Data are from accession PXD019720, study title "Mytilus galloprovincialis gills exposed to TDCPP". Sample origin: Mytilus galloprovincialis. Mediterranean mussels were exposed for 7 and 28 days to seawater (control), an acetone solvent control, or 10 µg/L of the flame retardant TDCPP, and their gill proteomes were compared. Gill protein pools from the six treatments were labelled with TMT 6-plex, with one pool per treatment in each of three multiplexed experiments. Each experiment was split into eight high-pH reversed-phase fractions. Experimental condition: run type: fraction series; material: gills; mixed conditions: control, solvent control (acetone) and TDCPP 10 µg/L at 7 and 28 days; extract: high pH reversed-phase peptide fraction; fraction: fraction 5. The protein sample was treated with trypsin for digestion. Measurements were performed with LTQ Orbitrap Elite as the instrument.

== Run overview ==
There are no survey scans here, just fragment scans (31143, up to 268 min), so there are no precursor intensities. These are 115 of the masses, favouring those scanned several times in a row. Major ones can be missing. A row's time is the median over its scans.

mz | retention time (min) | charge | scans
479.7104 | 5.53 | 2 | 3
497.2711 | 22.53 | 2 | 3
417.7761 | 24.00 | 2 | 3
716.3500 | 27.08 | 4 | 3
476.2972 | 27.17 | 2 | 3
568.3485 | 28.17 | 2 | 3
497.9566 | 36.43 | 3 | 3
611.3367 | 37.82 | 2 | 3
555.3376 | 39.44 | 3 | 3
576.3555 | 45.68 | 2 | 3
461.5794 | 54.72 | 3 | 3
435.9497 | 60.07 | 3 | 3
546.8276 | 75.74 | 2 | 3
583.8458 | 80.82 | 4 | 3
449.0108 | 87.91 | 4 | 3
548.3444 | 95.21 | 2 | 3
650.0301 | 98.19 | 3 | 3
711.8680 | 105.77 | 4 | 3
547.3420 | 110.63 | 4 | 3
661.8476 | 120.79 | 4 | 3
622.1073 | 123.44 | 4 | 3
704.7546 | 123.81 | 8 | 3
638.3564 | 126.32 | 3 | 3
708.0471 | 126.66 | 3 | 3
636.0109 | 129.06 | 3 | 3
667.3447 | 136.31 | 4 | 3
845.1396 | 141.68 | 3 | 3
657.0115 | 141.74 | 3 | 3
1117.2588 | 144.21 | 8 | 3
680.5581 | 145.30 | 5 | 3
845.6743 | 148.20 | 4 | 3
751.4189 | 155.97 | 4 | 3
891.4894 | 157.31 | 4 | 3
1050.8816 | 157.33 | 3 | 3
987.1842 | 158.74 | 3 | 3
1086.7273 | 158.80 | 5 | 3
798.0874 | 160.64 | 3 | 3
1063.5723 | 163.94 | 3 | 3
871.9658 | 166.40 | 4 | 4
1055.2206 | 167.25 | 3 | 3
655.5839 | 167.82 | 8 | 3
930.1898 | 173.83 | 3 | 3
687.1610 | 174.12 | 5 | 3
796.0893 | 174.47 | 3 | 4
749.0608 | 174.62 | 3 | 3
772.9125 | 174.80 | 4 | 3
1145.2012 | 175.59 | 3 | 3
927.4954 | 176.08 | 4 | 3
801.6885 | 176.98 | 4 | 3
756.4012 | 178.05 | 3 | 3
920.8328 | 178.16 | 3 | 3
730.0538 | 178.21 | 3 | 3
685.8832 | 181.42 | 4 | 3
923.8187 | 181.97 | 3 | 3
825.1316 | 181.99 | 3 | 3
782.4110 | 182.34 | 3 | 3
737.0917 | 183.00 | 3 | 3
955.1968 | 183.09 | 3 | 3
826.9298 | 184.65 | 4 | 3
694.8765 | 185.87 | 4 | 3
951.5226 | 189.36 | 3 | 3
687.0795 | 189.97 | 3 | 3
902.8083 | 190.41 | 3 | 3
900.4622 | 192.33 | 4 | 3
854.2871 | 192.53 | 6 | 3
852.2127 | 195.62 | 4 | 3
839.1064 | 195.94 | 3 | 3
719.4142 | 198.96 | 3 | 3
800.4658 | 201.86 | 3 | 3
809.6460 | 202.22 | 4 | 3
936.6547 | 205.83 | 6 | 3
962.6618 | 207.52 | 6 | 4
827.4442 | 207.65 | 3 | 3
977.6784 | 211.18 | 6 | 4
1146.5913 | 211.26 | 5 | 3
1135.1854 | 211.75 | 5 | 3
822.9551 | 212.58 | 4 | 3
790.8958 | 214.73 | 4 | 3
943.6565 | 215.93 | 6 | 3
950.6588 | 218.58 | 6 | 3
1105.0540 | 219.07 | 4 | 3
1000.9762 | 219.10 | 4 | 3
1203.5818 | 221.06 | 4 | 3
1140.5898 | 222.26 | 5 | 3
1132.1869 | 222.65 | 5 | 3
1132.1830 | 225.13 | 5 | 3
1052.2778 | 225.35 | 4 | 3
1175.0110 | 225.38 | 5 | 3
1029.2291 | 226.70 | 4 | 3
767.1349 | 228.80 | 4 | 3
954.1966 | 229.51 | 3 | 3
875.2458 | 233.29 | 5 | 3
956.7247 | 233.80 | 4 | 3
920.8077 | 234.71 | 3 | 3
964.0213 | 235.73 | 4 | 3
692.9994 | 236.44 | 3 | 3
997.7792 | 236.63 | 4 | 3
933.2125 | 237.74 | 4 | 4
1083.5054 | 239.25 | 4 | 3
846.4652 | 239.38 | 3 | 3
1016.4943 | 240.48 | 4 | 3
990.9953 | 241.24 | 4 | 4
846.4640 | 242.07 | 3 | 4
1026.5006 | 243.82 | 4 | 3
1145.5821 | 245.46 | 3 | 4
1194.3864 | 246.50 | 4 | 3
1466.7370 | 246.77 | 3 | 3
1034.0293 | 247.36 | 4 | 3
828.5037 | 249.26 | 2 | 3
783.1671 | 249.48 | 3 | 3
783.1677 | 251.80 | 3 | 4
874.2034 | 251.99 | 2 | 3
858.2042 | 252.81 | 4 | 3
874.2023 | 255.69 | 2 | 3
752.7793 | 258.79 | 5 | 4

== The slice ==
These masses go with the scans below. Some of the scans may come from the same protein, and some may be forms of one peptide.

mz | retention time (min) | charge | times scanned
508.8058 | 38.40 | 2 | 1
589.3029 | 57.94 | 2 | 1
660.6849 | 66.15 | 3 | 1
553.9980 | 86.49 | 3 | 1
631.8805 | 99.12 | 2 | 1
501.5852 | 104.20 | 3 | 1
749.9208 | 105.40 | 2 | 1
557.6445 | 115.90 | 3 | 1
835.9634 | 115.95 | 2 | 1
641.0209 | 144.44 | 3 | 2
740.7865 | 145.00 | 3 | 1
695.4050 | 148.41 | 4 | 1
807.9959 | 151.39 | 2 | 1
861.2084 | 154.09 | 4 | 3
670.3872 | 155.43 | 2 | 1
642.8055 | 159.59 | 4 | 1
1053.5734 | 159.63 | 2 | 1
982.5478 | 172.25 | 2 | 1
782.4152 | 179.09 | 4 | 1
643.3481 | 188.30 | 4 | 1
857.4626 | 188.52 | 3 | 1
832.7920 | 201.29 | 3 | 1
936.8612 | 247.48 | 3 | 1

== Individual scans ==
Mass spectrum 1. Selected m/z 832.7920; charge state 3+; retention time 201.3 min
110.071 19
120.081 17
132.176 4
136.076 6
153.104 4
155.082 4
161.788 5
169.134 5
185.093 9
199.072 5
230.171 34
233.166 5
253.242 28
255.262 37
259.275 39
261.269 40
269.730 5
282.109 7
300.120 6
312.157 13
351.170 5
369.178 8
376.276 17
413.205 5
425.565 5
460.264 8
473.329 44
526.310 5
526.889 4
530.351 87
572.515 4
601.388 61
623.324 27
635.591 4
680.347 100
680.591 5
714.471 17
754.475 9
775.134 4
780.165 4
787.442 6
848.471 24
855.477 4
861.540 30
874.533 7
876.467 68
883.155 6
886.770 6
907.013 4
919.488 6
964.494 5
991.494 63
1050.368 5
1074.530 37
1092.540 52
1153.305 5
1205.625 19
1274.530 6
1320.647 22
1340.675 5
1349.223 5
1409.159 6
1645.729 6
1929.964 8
Candidate peptides:
1) [TMT6plex]-ETYGPVDTLDTTLFLAGPK[TMT6plex]: 0.99
Source protein: Pyruvate carboxylase (MGAL_10B041924, A0A8B6G4G5)
Annotated peaks:
mz,ion
376.28,y1+
473.33,y2+
530.35,y3+
601.39,y4+
714.47,y5+
861.54,y6+
460.26,b2+
623.32,b3+
680.35,b4+
876.47,b6+
991.49,b7+
1092.54,b8+
1205.63,b9+
1320.65,b10+
1074.53,b8-H2O+
848.47,a6+
155.08,int. GP
312.16,int. PVD
369.18,int. GPVD
413.21,int. PVDT
120.08,imm F
136.08,imm Y
230.17,intact tag

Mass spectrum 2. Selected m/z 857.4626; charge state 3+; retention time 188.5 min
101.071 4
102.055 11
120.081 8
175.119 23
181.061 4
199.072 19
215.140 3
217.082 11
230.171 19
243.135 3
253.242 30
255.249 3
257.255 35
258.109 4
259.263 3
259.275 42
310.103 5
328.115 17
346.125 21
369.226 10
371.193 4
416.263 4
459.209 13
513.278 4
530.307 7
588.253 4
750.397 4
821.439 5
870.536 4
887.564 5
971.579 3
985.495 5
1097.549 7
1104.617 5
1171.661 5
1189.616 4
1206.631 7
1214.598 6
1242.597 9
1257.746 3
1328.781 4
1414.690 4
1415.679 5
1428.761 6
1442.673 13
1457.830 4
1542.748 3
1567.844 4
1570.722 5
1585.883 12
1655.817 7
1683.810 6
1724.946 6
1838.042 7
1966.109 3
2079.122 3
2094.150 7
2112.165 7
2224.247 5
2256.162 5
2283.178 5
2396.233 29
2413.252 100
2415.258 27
Candidate peptides:
1) [Acetyl]-SSELEQLRQEAEQLK[TMT6plex]NQIR: 0.99
Source protein: Uncharacterized protein (MGAL_10B069529, A0A8B6HE35)
Annotated peaks:
mz,ion
175.12,y1+
416.26,y3+
530.31,y4+
887.56,y5+
1257.75,y8+
1328.78,y9+
1457.83,y10+
1585.88,y11+
2112.17,y15+
217.08,b2+
346.13,b3+
459.21,b4+
588.25,b5+
985.50,b8+
1242.60,b10+
1442.67,b12+
1570.72,b13+
1683.81,b14+
2283.18,b17+
2396.23,b18+
513.28,y4-NH3+
870.54,y5-NH3+
1724.95,y12-NH3+
1838.04,y13-NH3+
1966.11,y14-NH3+
2094.15,y15-H2O+
1104.62,y16-NH3++
199.07,b2-H2O+
328.12,b3-H2O+
1189.62,b18-H2O++
102.06,a1+
1214.60,a10+
1414.69,a12+
1542.75,a13+
1655.82,a14+
215.14,int. EL-CO
243.14,int. EL
258.11,int. EQ
371.19,int. LEQ
101.07,imm Q
230.17,intact tag

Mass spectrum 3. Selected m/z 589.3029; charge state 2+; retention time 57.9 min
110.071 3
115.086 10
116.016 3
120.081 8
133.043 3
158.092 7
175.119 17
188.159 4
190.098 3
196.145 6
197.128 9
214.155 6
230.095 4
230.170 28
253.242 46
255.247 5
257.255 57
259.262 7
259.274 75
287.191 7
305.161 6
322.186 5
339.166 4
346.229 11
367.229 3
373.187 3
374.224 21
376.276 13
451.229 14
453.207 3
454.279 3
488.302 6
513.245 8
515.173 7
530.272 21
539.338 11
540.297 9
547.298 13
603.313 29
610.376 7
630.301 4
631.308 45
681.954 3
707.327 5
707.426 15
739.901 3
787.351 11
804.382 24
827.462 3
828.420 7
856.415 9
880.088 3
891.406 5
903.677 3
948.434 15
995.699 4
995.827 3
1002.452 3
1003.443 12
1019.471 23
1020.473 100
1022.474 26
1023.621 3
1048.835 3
Candidate peptides:
1) [TMT6plex]-GSPC[Carbamidomethyl]PQFR: 0.99
Source protein: Ras-related protein Rab-6A (MGAL_10B019254, A0A8B6CTB8)
Annotated peaks:
mz,ion
175.12,y1+
322.19,y2+
547.30,y4+
707.33,y5+
804.38,y6+
891.41,y7+
287.19,b1+
374.22,b2+
631.31,b4+
856.42,b6+
158.09,y1-NH3+
305.16,y2-NH3+
530.27,y4-NH3+
787.35,y6-NH3+
346.23,a2+
603.31,a4+
828.42,a6+
373.19,int. PQF
120.08,imm F
133.04,imm C(cam)
230.17,intact tag

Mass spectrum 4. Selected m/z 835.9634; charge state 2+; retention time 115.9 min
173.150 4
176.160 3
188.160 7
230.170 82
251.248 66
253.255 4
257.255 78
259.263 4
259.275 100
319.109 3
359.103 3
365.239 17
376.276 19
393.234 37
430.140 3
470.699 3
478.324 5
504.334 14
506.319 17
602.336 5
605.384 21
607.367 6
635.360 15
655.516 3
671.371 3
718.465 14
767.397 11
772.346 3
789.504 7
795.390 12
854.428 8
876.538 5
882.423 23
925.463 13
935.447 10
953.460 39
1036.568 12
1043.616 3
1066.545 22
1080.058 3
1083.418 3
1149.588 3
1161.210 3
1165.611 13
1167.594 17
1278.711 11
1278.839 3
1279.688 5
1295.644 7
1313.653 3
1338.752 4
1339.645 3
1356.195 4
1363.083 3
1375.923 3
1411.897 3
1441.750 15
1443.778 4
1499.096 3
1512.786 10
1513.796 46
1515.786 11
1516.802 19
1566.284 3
Candidate peptides: none found

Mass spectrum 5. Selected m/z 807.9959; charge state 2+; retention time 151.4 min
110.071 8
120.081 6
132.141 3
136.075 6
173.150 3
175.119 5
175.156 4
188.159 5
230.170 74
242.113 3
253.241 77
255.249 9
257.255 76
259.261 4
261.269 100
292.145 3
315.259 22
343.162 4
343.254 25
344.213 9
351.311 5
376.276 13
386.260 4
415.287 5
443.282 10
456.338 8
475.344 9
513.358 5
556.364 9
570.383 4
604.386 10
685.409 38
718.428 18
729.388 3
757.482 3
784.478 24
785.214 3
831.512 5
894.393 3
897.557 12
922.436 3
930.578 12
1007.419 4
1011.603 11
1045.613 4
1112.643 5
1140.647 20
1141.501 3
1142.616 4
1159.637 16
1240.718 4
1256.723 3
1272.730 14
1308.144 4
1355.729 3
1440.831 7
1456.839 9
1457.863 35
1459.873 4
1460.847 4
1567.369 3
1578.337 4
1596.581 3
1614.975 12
Candidate peptides:
1) [TMT6plex]-LLGGDVINEVK[TMT6plex]: 0.99
Source protein: Heat shock 70 kDa protein 12A (MGAL_10B043400, A0A8B6GC74)
Annotated peaks:
mz,ion
376.28,y1+
475.34,y2+
604.39,y3+
718.43,y4+
831.51,y5+
930.58,y6+
1045.61,y7+
1272.73,y10+
343.25,b1+
456.34,b2+
513.36,b3+
570.38,b4+
685.41,b5+
784.48,b6+
897.56,b7+
1011.60,b8+
1140.65,b9+
1142.62,y9-NH3+
315.26,a1+
1614.98,parent+
343.16,int. NEV
230.17,intact tag

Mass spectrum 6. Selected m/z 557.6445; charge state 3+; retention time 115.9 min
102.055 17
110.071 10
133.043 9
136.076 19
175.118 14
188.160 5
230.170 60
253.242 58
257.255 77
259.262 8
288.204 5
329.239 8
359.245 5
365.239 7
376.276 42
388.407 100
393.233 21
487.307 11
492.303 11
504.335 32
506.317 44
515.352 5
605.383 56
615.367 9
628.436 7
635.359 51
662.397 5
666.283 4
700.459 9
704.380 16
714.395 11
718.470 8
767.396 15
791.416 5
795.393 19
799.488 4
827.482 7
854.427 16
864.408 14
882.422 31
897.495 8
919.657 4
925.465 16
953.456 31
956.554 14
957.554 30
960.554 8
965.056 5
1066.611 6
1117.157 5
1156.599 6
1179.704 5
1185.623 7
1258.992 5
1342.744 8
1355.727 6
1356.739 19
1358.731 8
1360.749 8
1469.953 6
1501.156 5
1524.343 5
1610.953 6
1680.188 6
Candidate peptides:
1) [TMT6plex]-YVE[Methyl]C[Carbamidomethyl]SALTQK[TMT6plex]: 0.80
Source protein: Cell division control protein 42 (MGAL_10B017043, A0A8B6BFM8), if the peptide is right
Annotated peaks:
mz,ion
376.28,y1+
504.34,y2+
605.38,y3+
718.47,y4+
393.23,b1+
492.30,b2+
635.36,b3+
795.39,b4+
882.42,b5+
953.46,b6+
487.31,y2-NH3+
700.46,y4-H2O+
864.41,b5-H2O+
365.24,a1+
767.40,a4+
854.43,a5+
925.47,a6+
133.04,imm C(cam)
136.08,imm Y
230.17,intact tag

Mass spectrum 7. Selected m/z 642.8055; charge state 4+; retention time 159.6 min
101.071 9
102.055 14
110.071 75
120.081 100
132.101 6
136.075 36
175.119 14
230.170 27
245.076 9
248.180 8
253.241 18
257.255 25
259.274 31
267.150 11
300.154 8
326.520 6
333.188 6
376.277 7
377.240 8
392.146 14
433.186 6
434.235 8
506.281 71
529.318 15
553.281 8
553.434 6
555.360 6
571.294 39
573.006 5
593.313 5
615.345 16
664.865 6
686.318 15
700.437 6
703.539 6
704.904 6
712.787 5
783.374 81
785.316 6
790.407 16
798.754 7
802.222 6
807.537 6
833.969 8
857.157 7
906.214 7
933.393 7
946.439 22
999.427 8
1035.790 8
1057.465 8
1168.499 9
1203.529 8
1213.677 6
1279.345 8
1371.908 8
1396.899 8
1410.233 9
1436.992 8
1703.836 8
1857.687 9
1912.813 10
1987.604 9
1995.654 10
Candidate peptides:
1) [TMT6plex]-FEHFFEDALEQYPDHTSAR: 0.99
Source protein: JmjC domain-containing protein (MGAL_10B059642, A0A8B6CQ69)
Annotated peaks:
mz,ion
175.12,y1+
333.19,y3+
434.24,y4+
571.29,y5+
686.32,y6+
783.37,y7+
946.44,y8+
1203.53,y10+
377.24,b1+
506.28,b2+
790.41,b4+
553.28,y5-H2O+
1057.47,y9-NH3+
615.35,a3+
245.08,int. ED
300.15,int. DAL
392.15,int. FED
101.07,imm Q
102.06,imm E
110.07,imm H
120.08,imm F
136.08,imm Y
230.17,intact tag

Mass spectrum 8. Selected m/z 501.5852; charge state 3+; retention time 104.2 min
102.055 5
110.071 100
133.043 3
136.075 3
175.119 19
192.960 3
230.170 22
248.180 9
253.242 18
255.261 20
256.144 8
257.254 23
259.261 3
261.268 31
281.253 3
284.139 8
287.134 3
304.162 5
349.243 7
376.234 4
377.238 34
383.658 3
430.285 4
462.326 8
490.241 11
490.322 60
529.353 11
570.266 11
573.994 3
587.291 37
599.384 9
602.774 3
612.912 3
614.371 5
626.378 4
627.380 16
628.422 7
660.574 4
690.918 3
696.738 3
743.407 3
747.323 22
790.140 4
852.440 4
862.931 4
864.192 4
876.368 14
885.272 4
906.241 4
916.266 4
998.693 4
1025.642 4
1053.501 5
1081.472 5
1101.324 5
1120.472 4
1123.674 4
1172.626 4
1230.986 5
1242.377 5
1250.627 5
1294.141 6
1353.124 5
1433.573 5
Candidate peptides:
1) [TMT6plex]-FLHEC[Carbamidomethyl]PWER: 0.99
Source protein: Pyruvate carboxylase (MGAL_10B041924, A0A8B6G4G5)
Annotated peaks:
mz,ion
175.12,y1+
304.16,y2+
490.24,y3+
587.29,y4+
747.32,y5+
876.37,y6+
377.24,b1+
490.32,b2+
627.38,b3+
287.13,y2-NH3+
570.27,y4-NH3+
349.24,a1+
462.33,a2+
599.38,a3+
256.14,int. PW-CO
284.14,int. PW
102.06,imm E
110.07,imm H
133.04,imm C(cam)
230.17,intact tag

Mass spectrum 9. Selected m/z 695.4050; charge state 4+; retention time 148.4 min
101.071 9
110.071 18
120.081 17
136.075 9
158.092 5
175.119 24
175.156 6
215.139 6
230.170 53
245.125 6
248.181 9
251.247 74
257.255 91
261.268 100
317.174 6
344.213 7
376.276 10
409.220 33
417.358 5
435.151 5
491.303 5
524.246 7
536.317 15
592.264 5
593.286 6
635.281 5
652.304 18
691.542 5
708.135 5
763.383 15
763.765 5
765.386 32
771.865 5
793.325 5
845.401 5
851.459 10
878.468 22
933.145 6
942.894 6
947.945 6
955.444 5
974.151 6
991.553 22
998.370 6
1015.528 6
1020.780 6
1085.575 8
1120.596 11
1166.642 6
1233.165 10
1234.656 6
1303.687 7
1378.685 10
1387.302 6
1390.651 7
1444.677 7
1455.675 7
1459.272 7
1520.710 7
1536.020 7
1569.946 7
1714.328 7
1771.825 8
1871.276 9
Candidate peptides:
1) [TMT6plex]-NK[TMT6plex]QLTK[TMT6plex]EEELLLQDFSR: 0.99
Source protein: Translocon-associated protein subunit gamma (MGAL_10B067768, A0A8B6G4D1)
Annotated peaks:
mz,ion
175.12,y1+
409.22,y3+
524.25,y4+
652.30,y5+
765.39,y6+
878.47,y7+
991.55,y8+
1120.60,y9+
1378.69,y11+
344.21,b1+
158.09,y1-NH3+
245.13,y2-NH3+
635.28,y5-NH3+
101.07,imm Q
120.08,imm F
230.17,intact tag

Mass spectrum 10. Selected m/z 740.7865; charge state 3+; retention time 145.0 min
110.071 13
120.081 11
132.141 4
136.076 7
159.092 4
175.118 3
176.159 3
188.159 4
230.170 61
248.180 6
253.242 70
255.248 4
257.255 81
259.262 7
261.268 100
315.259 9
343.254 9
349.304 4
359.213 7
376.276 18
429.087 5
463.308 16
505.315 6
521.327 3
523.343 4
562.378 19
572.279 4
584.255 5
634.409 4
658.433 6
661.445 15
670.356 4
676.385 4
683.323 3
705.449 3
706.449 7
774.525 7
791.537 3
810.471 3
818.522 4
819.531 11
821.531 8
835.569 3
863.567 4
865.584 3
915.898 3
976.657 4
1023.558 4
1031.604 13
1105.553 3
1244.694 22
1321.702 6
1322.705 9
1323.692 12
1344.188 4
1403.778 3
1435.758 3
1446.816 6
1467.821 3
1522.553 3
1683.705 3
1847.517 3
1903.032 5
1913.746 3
Candidate peptides:
1) [TMT6plex]-IYK[TMT6plex]IPDEELVVSK[TMT6plex]: 0.99
Source protein: EKC/KEOPS complex subunit CGI121/TPRKB (MGAL_10B070411, A0A8B6BSK9)
Annotated peaks:
mz,ion
376.28,y1+
463.31,y2+
562.38,y3+
661.45,y4+
774.53,y5+
1244.69,y9+
343.25,b1+
863.57,b3+
976.66,b4+
1446.82,b8+
315.26,a1+
584.26,int. PDEEL
634.41,int. YK[TMT6plex]I
683.32,int. PDEELV
136.08,imm Y
230.17,intact tag

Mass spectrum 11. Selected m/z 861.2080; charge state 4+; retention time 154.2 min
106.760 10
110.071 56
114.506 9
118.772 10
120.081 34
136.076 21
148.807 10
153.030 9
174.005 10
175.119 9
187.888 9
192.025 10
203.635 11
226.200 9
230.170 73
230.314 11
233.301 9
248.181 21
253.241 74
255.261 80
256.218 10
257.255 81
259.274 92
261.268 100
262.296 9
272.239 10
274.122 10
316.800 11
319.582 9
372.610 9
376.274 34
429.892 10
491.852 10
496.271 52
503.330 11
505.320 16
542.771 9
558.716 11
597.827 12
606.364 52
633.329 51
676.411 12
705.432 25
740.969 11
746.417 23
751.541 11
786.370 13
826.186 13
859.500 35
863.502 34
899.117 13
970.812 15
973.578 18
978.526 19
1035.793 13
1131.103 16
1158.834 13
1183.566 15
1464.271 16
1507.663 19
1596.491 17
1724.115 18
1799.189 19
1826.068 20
Candidate peptides:
1) [TMT6plex]-EHHILLAGTSEGLIFLC[Carbamidomethyl]NTQDGTVTEK[TMT6plex]: 0.90
Source protein: Anaphase-promoting complex subunit 4-like WD40 domain-containing protein (MGAL_10B028271, A0A8B6BXY5)
Annotated peaks:
mz,ion
376.27,y1+
505.32,y2+
606.36,y3+
705.43,y4+
863.50,y6+
978.53,y7+
496.27,b2+
633.33,b3+
746.42,b4+
859.50,b5+
110.07,imm H
120.08,imm F
230.17,intact tag

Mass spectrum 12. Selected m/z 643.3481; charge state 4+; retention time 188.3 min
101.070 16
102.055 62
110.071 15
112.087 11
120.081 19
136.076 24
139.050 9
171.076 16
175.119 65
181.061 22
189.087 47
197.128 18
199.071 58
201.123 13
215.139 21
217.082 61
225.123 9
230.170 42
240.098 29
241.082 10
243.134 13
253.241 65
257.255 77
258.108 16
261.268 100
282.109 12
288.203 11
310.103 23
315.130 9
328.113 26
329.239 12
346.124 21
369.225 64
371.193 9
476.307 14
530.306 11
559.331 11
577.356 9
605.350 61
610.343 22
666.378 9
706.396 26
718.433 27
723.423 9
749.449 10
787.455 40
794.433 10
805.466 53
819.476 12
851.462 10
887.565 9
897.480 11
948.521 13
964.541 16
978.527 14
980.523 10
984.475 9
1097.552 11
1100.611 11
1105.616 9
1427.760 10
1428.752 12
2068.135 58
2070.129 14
The same neutral mass as scan 2, at another charge and at about the same time. Recurring here: scan 2's b2+, b3+, y1+, y4+ and y5+.
Candidate peptides:
1) [Acetyl]-SSELEQLRQEAEQLK[TMT6plex]NQIR: 0.90
Source protein: Uncharacterized protein (MGAL_10B069529, A0A8B6HE35)
Annotated peaks:
mz,ion
175.12,y1+
288.20,y2+
530.31,y4+
887.57,y5+
217.08,b2+
346.12,b3+
199.07,b2-H2O+
328.11,b3-H2O+
102.06,a1+
189.09,a2+
371.19,int. LEQ
101.07,imm Q
112.09,imm R-NH3
230.17,intact tag

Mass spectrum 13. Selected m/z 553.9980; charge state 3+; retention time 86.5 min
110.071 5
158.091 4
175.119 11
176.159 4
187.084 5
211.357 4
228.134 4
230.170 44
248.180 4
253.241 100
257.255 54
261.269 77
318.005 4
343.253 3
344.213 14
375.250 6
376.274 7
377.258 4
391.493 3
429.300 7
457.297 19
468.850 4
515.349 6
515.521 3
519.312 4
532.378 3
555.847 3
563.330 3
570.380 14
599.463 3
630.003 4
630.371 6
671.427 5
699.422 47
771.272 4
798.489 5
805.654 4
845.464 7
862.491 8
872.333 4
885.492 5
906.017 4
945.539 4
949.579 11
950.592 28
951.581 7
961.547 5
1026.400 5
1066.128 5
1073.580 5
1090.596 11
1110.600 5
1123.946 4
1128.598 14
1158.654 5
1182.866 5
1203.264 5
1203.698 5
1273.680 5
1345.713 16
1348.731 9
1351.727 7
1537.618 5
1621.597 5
Candidate peptides:
1) [TMT6plex]-NLIEVNTDK[TMT6plex]R: 0.99
Source protein: Sulfide:quinone oxidoreductase, mitochondrial (MGAL_10B058865, A0A8B6HA03)
Annotated peaks:
mz,ion
175.12,y1+
532.38,y2+
862.49,y5+
961.55,y6+
1090.60,y7+
1203.70,y8+
344.21,b1+
457.30,b2+
570.38,b3+
699.42,b4+
798.49,b5+
1128.60,b8+
158.09,y1-NH3+
515.35,y2-NH3+
630.37,y3-NH3+
845.46,y5-NH3+
1073.58,y7-NH3+
1110.60,b8-H2O+
429.30,a2+
671.43,a4+
230.17,intact tag

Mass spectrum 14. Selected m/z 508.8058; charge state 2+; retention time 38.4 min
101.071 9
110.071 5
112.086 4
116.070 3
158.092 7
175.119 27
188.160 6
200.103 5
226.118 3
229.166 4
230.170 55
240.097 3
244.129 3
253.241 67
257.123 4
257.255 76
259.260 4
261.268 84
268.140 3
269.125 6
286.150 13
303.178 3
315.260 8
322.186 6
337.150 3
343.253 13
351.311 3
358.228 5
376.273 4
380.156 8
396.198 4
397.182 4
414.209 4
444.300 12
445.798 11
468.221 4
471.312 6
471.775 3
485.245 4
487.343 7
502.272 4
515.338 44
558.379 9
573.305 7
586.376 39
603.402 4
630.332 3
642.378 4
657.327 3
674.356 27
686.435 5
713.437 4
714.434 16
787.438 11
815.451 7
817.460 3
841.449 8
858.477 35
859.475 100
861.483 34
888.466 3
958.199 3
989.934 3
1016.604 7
Candidate peptides:
1) [TMT6plex]-LTAAQQR: 0.99
Source protein: Signal recognition particle subunit SRP72 (MGAL_10B050414, A0A8B6EM73)
Annotated peaks:
mz,ion
175.12,y1+
303.18,y2+
502.27,y4+
573.31,y5+
674.36,y6+
343.25,b1+
444.30,b2+
515.34,b3+
586.38,b4+
714.43,b5+
158.09,y1-NH3+
286.15,y2-NH3+
414.21,y3-NH3+
485.25,y4-NH3+
657.33,y6-NH3+
315.26,a1+
487.34,a3+
558.38,a4+
686.44,a5+
1016.60,parent+
226.12,int. TAA-H2O
244.13,int. TAA
101.07,imm Q
112.09,imm R-NH3
230.17,intact tag

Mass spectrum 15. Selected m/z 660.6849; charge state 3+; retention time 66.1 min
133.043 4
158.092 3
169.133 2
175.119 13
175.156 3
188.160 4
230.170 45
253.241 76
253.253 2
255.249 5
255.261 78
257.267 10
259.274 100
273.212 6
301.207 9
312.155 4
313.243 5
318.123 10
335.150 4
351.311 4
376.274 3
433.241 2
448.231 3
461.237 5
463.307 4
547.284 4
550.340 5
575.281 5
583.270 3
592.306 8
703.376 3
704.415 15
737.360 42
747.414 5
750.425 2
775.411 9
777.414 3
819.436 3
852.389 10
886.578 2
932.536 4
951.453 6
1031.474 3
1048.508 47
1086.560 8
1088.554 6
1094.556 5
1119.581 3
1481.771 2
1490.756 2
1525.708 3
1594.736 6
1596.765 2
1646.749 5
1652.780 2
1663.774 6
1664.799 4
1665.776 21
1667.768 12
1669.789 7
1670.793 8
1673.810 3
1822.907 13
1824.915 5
Candidate peptides:
1) [TMT6plex]-AC[Carbamidomethyl]NK[TMT6plex]PVDSTTLC[Carbamidomethyl]R: 0.99
Source protein: Cysteine and glycine-rich protein (MGAL_10B051568, A0A8B6HEV7)
Annotated peaks:
mz,ion
175.12,y1+
335.15,y2+
448.23,y3+
737.36,y6+
852.39,y7+
951.45,y8+
1048.51,y9+
301.21,b1+
461.24,b2+
575.28,b3+
932.54,b4+
158.09,y1-NH3+
318.12,y2-NH3+
1031.47,y9-NH3+
273.21,a1+
433.24,a2+
547.28,a3+
312.16,int. PVD
133.04,imm C(cam)
230.17,intact tag

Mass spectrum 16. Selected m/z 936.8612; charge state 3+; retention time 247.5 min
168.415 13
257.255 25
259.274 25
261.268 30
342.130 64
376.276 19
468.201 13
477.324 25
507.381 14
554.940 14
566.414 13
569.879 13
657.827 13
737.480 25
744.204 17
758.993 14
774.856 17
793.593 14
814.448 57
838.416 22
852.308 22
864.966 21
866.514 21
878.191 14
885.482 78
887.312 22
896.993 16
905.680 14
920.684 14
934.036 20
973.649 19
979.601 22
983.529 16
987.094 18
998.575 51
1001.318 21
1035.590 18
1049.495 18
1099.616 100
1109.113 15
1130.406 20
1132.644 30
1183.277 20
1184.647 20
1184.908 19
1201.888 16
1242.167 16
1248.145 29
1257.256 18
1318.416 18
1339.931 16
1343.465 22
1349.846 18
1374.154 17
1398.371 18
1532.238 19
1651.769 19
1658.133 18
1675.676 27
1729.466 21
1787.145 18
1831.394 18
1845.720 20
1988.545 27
Candidate peptides:
1) [TMT6plex]-AVVGEEALTPEDLLYLEFLTK[TMT6plex]: 0.90
Source protein: Vacuolar proton pump subunit B (MGAL_10B038217, A0A8B6E240)
Annotated peaks:
mz,ion
376.28,y1+
477.32,y2+
737.48,y4+
866.51,y5+
979.60,y6+
814.45,b6+
885.48,b7+
998.58,b8+
1099.62,b9+
896.99,y13-H2O++
342.13,int. PED

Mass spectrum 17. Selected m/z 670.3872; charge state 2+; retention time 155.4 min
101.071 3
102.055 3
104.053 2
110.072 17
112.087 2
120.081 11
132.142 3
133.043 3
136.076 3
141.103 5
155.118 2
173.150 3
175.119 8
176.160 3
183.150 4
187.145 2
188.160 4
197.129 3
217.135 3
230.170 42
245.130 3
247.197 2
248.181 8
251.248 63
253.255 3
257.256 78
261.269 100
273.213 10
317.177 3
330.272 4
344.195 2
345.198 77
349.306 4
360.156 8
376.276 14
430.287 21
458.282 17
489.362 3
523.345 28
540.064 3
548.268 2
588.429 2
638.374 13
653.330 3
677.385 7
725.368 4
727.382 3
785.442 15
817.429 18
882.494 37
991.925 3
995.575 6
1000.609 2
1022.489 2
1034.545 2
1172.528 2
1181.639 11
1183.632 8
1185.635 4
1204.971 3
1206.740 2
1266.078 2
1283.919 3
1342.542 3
Candidate peptides:
1) [TMT6plex]-DIPFDFK[TMT6plex]: 0.99
Source protein: Anaphase-promoting complex subunit 4-like WD40 domain-containing protein (MGAL_10B028271, A0A8B6BXY5)
Annotated peaks:
mz,ion
376.28,y1+
523.35,y2+
638.37,y3+
785.44,y4+
882.49,y5+
995.58,y6+
345.20,b1+
458.28,b2+
817.43,b5+
430.29,a2+
360.16,int. PFD
120.08,imm F
230.17,intact tag

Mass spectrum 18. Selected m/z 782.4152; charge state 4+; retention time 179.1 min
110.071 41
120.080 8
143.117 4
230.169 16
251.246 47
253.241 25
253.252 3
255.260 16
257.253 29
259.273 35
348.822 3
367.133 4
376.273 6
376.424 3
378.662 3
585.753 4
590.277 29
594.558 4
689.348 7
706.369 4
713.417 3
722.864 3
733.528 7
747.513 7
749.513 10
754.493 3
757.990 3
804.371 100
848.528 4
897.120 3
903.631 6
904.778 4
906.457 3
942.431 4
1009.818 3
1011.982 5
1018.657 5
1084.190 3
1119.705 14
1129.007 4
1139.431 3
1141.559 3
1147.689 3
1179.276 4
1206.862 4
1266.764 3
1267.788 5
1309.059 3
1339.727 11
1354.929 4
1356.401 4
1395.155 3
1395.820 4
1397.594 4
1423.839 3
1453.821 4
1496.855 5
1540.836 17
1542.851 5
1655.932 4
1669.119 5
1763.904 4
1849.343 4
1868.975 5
Candidate peptides:
1) [TMT6plex]-NMDVDHNDFLSLTEFTDGLK[TMT6plex]K[TMT6plex]: 0.99
Source protein: EF-hand domain-containing protein (MGAL_10B024409, A0A8B6CN84)
Annotated peaks:
mz,ion
376.27,y1+
733.53,y2+
903.63,y4+
1018.66,y5+
1119.71,y6+
1266.76,y7+
1395.82,y8+
1496.86,y9+
590.28,b3+
689.35,b4+
804.37,b5+
585.75,b8++
367.13,int. DHN
110.07,imm H
120.08,imm F
230.17,intact tag

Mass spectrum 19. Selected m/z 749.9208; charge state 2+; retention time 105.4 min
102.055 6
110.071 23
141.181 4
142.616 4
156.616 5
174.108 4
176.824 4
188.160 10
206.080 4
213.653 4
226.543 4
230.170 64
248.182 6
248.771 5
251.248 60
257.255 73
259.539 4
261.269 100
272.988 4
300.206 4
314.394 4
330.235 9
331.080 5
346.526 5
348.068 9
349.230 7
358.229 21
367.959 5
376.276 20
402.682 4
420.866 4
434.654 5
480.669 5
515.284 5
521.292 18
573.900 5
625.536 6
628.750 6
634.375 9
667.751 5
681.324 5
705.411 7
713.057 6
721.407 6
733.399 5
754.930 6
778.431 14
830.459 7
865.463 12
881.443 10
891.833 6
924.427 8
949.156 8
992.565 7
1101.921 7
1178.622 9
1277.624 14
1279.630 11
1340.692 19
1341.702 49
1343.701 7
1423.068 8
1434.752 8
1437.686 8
Candidate peptides:
1) [TMT6plex]-QYISC[Carbamidomethyl]IEK[TMT6plex]: 0.85
Source protein: Ras-related protein Rab-6A (MGAL_10B019254, A0A8B6CTB8)
Annotated peaks:
mz,ion
376.28,y1+
778.43,y4+
865.46,y5+
358.23,b1+
521.29,b2+
634.38,b3+
721.41,b4+
881.44,b5+
330.24,a1+
102.06,imm E
230.17,intact tag

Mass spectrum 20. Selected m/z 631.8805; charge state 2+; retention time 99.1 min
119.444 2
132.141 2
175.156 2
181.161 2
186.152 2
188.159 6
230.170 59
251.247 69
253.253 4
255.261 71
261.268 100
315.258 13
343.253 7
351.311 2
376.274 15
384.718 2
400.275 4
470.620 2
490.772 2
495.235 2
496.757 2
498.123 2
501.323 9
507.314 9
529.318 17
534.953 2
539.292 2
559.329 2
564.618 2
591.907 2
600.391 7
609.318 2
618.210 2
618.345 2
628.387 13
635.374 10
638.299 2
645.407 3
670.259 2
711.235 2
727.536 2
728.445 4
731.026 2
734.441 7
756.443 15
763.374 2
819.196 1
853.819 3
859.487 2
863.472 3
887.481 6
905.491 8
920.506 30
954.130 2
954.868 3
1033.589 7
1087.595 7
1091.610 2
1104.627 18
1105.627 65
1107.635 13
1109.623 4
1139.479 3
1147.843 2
Candidate peptides:
1) [TMT6plex]-IGEVQMK[TMT6plex]: 0.99
Source protein: Anaphase-promoting complex subunit 4-like WD40 domain-containing protein (MGAL_10B028271, A0A8B6BXY5)
Annotated peaks:
mz,ion
376.27,y1+
507.31,y2+
635.37,y3+
734.44,y4+
920.51,y6+
343.25,b1+
400.28,b2+
529.32,b3+
628.39,b4+
756.44,b5+
887.48,b6+
618.35,y3-NH3+
315.26,a1+
501.32,a3+
600.39,a4+
728.45,a5+
859.49,a6+
230.17,intact tag

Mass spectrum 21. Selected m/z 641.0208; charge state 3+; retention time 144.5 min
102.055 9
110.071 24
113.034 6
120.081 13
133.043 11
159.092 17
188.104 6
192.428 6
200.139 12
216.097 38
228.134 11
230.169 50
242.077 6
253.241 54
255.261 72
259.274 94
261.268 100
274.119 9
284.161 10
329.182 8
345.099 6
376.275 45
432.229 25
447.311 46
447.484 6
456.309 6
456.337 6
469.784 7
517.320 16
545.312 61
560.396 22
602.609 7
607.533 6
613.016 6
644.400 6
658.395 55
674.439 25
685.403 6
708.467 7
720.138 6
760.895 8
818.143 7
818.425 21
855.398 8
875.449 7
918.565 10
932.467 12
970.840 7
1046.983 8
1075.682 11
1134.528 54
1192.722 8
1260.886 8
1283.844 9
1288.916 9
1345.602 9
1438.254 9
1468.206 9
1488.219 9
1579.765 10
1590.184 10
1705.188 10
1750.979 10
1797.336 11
Candidate peptides:
1) [TMT6plex]-DSILC[Carbamidomethyl]GGSDLNLAK[TMT6plex]: 0.99
Source protein: Phosphoribosylaminoimidazolecarboxamide formyltransferase / IMP cyclohydrolase (MGAL_10B016026, A0A8B6E7X0)
Annotated peaks:
mz,ion
376.28,y1+
447.31,y2+
560.40,y3+
674.44,y4+
432.23,b2+
545.31,b3+
658.40,b4+
818.43,b5+
875.45,b6+
932.47,b7+
1134.53,b9+
517.32,a3+
133.04,imm C(cam)
230.17,intact tag

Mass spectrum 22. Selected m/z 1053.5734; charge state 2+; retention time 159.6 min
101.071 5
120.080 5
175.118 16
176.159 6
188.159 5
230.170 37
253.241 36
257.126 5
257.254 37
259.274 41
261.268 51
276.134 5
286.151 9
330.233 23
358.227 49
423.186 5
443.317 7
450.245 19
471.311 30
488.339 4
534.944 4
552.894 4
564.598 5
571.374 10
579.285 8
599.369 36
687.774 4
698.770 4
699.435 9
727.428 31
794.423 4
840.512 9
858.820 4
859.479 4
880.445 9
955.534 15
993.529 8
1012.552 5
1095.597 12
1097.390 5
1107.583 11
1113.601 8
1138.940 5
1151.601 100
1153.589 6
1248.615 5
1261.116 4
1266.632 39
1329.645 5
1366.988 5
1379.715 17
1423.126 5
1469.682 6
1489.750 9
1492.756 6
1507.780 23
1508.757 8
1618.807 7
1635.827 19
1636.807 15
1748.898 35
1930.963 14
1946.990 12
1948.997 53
Candidate peptides:
1) [TMT6plex]-QLQQIDGTLSTIEFQR: 0.99
Source protein: Charged multivesicular body protein 4 (MGAL_10B035934, A0A8B6C563)
Annotated peaks:
mz,ion
175.12,y1+
450.25,y3+
579.29,y4+
880.45,y7+
993.53,y8+
1151.60,y10+
1266.63,y11+
1379.72,y12+
1507.78,y13+
1635.83,y14+
1748.90,y15+
358.23,b1+
471.31,b2+
599.37,b3+
727.43,b4+
840.51,b5+
955.53,b6+
1012.55,b7+
1113.60,b8+
286.15,y2-NH3+
1248.62,y11-H2O+
1489.75,y13-H2O+
1618.81,y14-NH3+
1095.60,b8-H2O+
330.23,a1+
443.32,a2+
571.37,a3+
699.44,a4+
257.13,int. QQ
276.13,int. FQ
101.07,imm Q
120.08,imm F
230.17,intact tag

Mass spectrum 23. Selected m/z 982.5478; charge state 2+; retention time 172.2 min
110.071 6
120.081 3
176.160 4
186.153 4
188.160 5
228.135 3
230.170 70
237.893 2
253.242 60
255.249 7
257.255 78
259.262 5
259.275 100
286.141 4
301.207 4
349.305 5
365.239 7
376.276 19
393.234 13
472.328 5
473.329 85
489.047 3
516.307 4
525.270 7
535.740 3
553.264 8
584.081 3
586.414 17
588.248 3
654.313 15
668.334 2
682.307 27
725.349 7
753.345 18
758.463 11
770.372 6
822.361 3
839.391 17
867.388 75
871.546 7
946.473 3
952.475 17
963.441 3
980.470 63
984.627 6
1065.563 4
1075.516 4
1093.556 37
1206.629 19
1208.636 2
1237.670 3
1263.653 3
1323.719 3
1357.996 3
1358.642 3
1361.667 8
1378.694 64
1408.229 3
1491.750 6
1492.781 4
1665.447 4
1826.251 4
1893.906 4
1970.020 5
Candidate peptides:
1) [TMT6plex]-YC[Carbamidomethyl]EANLLLGDIPK[TMT6plex]: 0.99
Source protein: Pyruvate carboxylase (MGAL_10B041924, A0A8B6G4G5)
Annotated peaks:
mz,ion
376.28,y1+
473.33,y2+
586.41,y3+
758.46,y5+
871.55,y6+
984.63,y7+
393.23,b1+
553.26,b2+
682.31,b3+
753.35,b4+
867.39,b5+
980.47,b6+
1093.56,b7+
1263.65,b9+
1378.69,b10+
963.44,b6-NH3+
1361.67,b10-NH3+
365.24,a1+
525.27,a2+
654.31,a3+
725.35,a4+
839.39,a5+
952.48,a6+
1065.56,a7+
228.14,int. NL
286.14,int. LGD
230.17,intact tag

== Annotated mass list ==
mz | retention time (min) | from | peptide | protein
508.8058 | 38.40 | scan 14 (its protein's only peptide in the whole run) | [TMT6plex]-LTAAQQR | Signal recognition particle subunit SRP72 (A0A8B6EM73) (rests on one peptide)
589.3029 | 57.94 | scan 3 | [TMT6plex]-GSPC[Carbamidomethyl]PQFR | Ras-related protein Rab-6A (A0A8B6CTB8)
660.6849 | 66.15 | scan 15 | [TMT6plex]-AC[Carbamidomethyl]NK[TMT6plex]PVDSTTLC[Carbamidomethyl]R | Cysteine and glycine-rich protein (A0A8B6HEV7)
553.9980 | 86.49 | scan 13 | [TMT6plex]-NLIEVNTDK[TMT6plex]R | Sulfide:quinone oxidoreductase, mitochondrial (A0A8B6HA03)
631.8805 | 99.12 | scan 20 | [TMT6plex]-IGEVQMK[TMT6plex] | Anaphase-promoting complex subunit 4-like WD40 domain-containing protein (A0A8B6BXY5)
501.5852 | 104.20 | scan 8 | [TMT6plex]-FLHEC[Carbamidomethyl]PWER | Pyruvate carboxylase (A0A8B6G4G5)
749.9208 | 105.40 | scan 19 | [TMT6plex]-QYISC[Carbamidomethyl]IEK[TMT6plex] | Ras-related protein Rab-6A (A0A8B6CTB8)
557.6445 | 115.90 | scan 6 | [TMT6plex]-YVE[Methyl]C[Carbamidomethyl]SALTQK[TMT6plex] (uncertain) | Cell division control protein 42 (A0A8B6BFM8), if the peptide is right
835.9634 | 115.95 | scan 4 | no label | -
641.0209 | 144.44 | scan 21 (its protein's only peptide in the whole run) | [TMT6plex]-DSILC[Carbamidomethyl]GGSDLNLAK[TMT6plex] | Phosphoribosylaminoimidazolecarboxamide formyltransferase / IMP cyclohydrolase (A0A8B6E7X0) (rests on one peptide)
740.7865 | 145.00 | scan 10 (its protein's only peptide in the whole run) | [TMT6plex]-IYK[TMT6plex]IPDEELVVSK[TMT6plex] | EKC/KEOPS complex subunit CGI121/TPRKB (A0A8B6BSK9) (rests on one peptide)
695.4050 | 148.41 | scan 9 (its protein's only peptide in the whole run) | [TMT6plex]-NK[TMT6plex]QLTK[TMT6plex]EEELLLQDFSR | Translocon-associated protein subunit gamma (A0A8B6G4D1) (rests on one peptide)
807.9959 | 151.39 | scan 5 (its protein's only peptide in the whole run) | [TMT6plex]-LLGGDVINEVK[TMT6plex] | Heat shock 70 kDa protein 12A (A0A8B6GC74) (rests on one peptide)
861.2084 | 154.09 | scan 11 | [TMT6plex]-EHHILLAGTSEGLIFLC[Carbamidomethyl]NTQDGTVTEK[TMT6plex] | Anaphase-promoting complex subunit 4-like WD40 domain-containing protein (A0A8B6BXY5)
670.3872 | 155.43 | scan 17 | [TMT6plex]-DIPFDFK[TMT6plex] | Anaphase-promoting complex subunit 4-like WD40 domain-containing protein (A0A8B6BXY5)
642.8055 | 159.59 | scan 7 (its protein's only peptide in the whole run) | [TMT6plex]-FEHFFEDALEQYPDHTSAR | JmjC domain-containing protein (A0A8B6CQ69) (rests on one peptide)
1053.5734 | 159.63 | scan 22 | [TMT6plex]-QLQQIDGTLSTIEFQR | Charged multivesicular body protein 4 (A0A8B6C563)
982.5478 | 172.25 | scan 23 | [TMT6plex]-YC[Carbamidomethyl]EANLLLGDIPK[TMT6plex] | Pyruvate carboxylase (A0A8B6G4G5)
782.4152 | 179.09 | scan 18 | [TMT6plex]-NMDVDHNDFLSLTEFTDGLK[TMT6plex]K[TMT6plex] | EF-hand domain-containing protein (A0A8B6CN84)
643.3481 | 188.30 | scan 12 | [Acetyl]-SSELEQLRQEAEQLK[TMT6plex]NQIR | Uncharacterized protein (A0A8B6HE35)
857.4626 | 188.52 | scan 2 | [Acetyl]-SSELEQLRQEAEQLK[TMT6plex]NQIR | Uncharacterized protein (A0A8B6HE35)
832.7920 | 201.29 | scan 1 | [TMT6plex]-ETYGPVDTLDTTLFLAGPK[TMT6plex] | Pyruvate carboxylase (A0A8B6G4G5)
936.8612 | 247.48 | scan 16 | [TMT6plex]-AVVGEEALTPEDLLYLEFLTK[TMT6plex] | Vacuolar proton pump subunit B (A0A8B6E240)

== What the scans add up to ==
- Scans 1, 8 and 23: 3 peptides of Pyruvate carboxylase (MGAL_10B041924, A0A8B6G4G5). These scans cover residues 184-192, 460-472 and 591-609 of its 748 residues.
- Scans 3 and 19: 2 peptides of Ras-related protein Rab-6A (MGAL_10B019254, A0A8B6CTB8). These scans cover residues 204-219 of its 725 residues.
- Scans 11, 17 and 20: 3 peptides of Anaphase-promoting complex subunit 4-like WD40 domain-containing protein (MGAL_10B028271, A0A8B6BXY5). These scans cover residues 98-124, 263-269 and 308-314 of its 344 residues.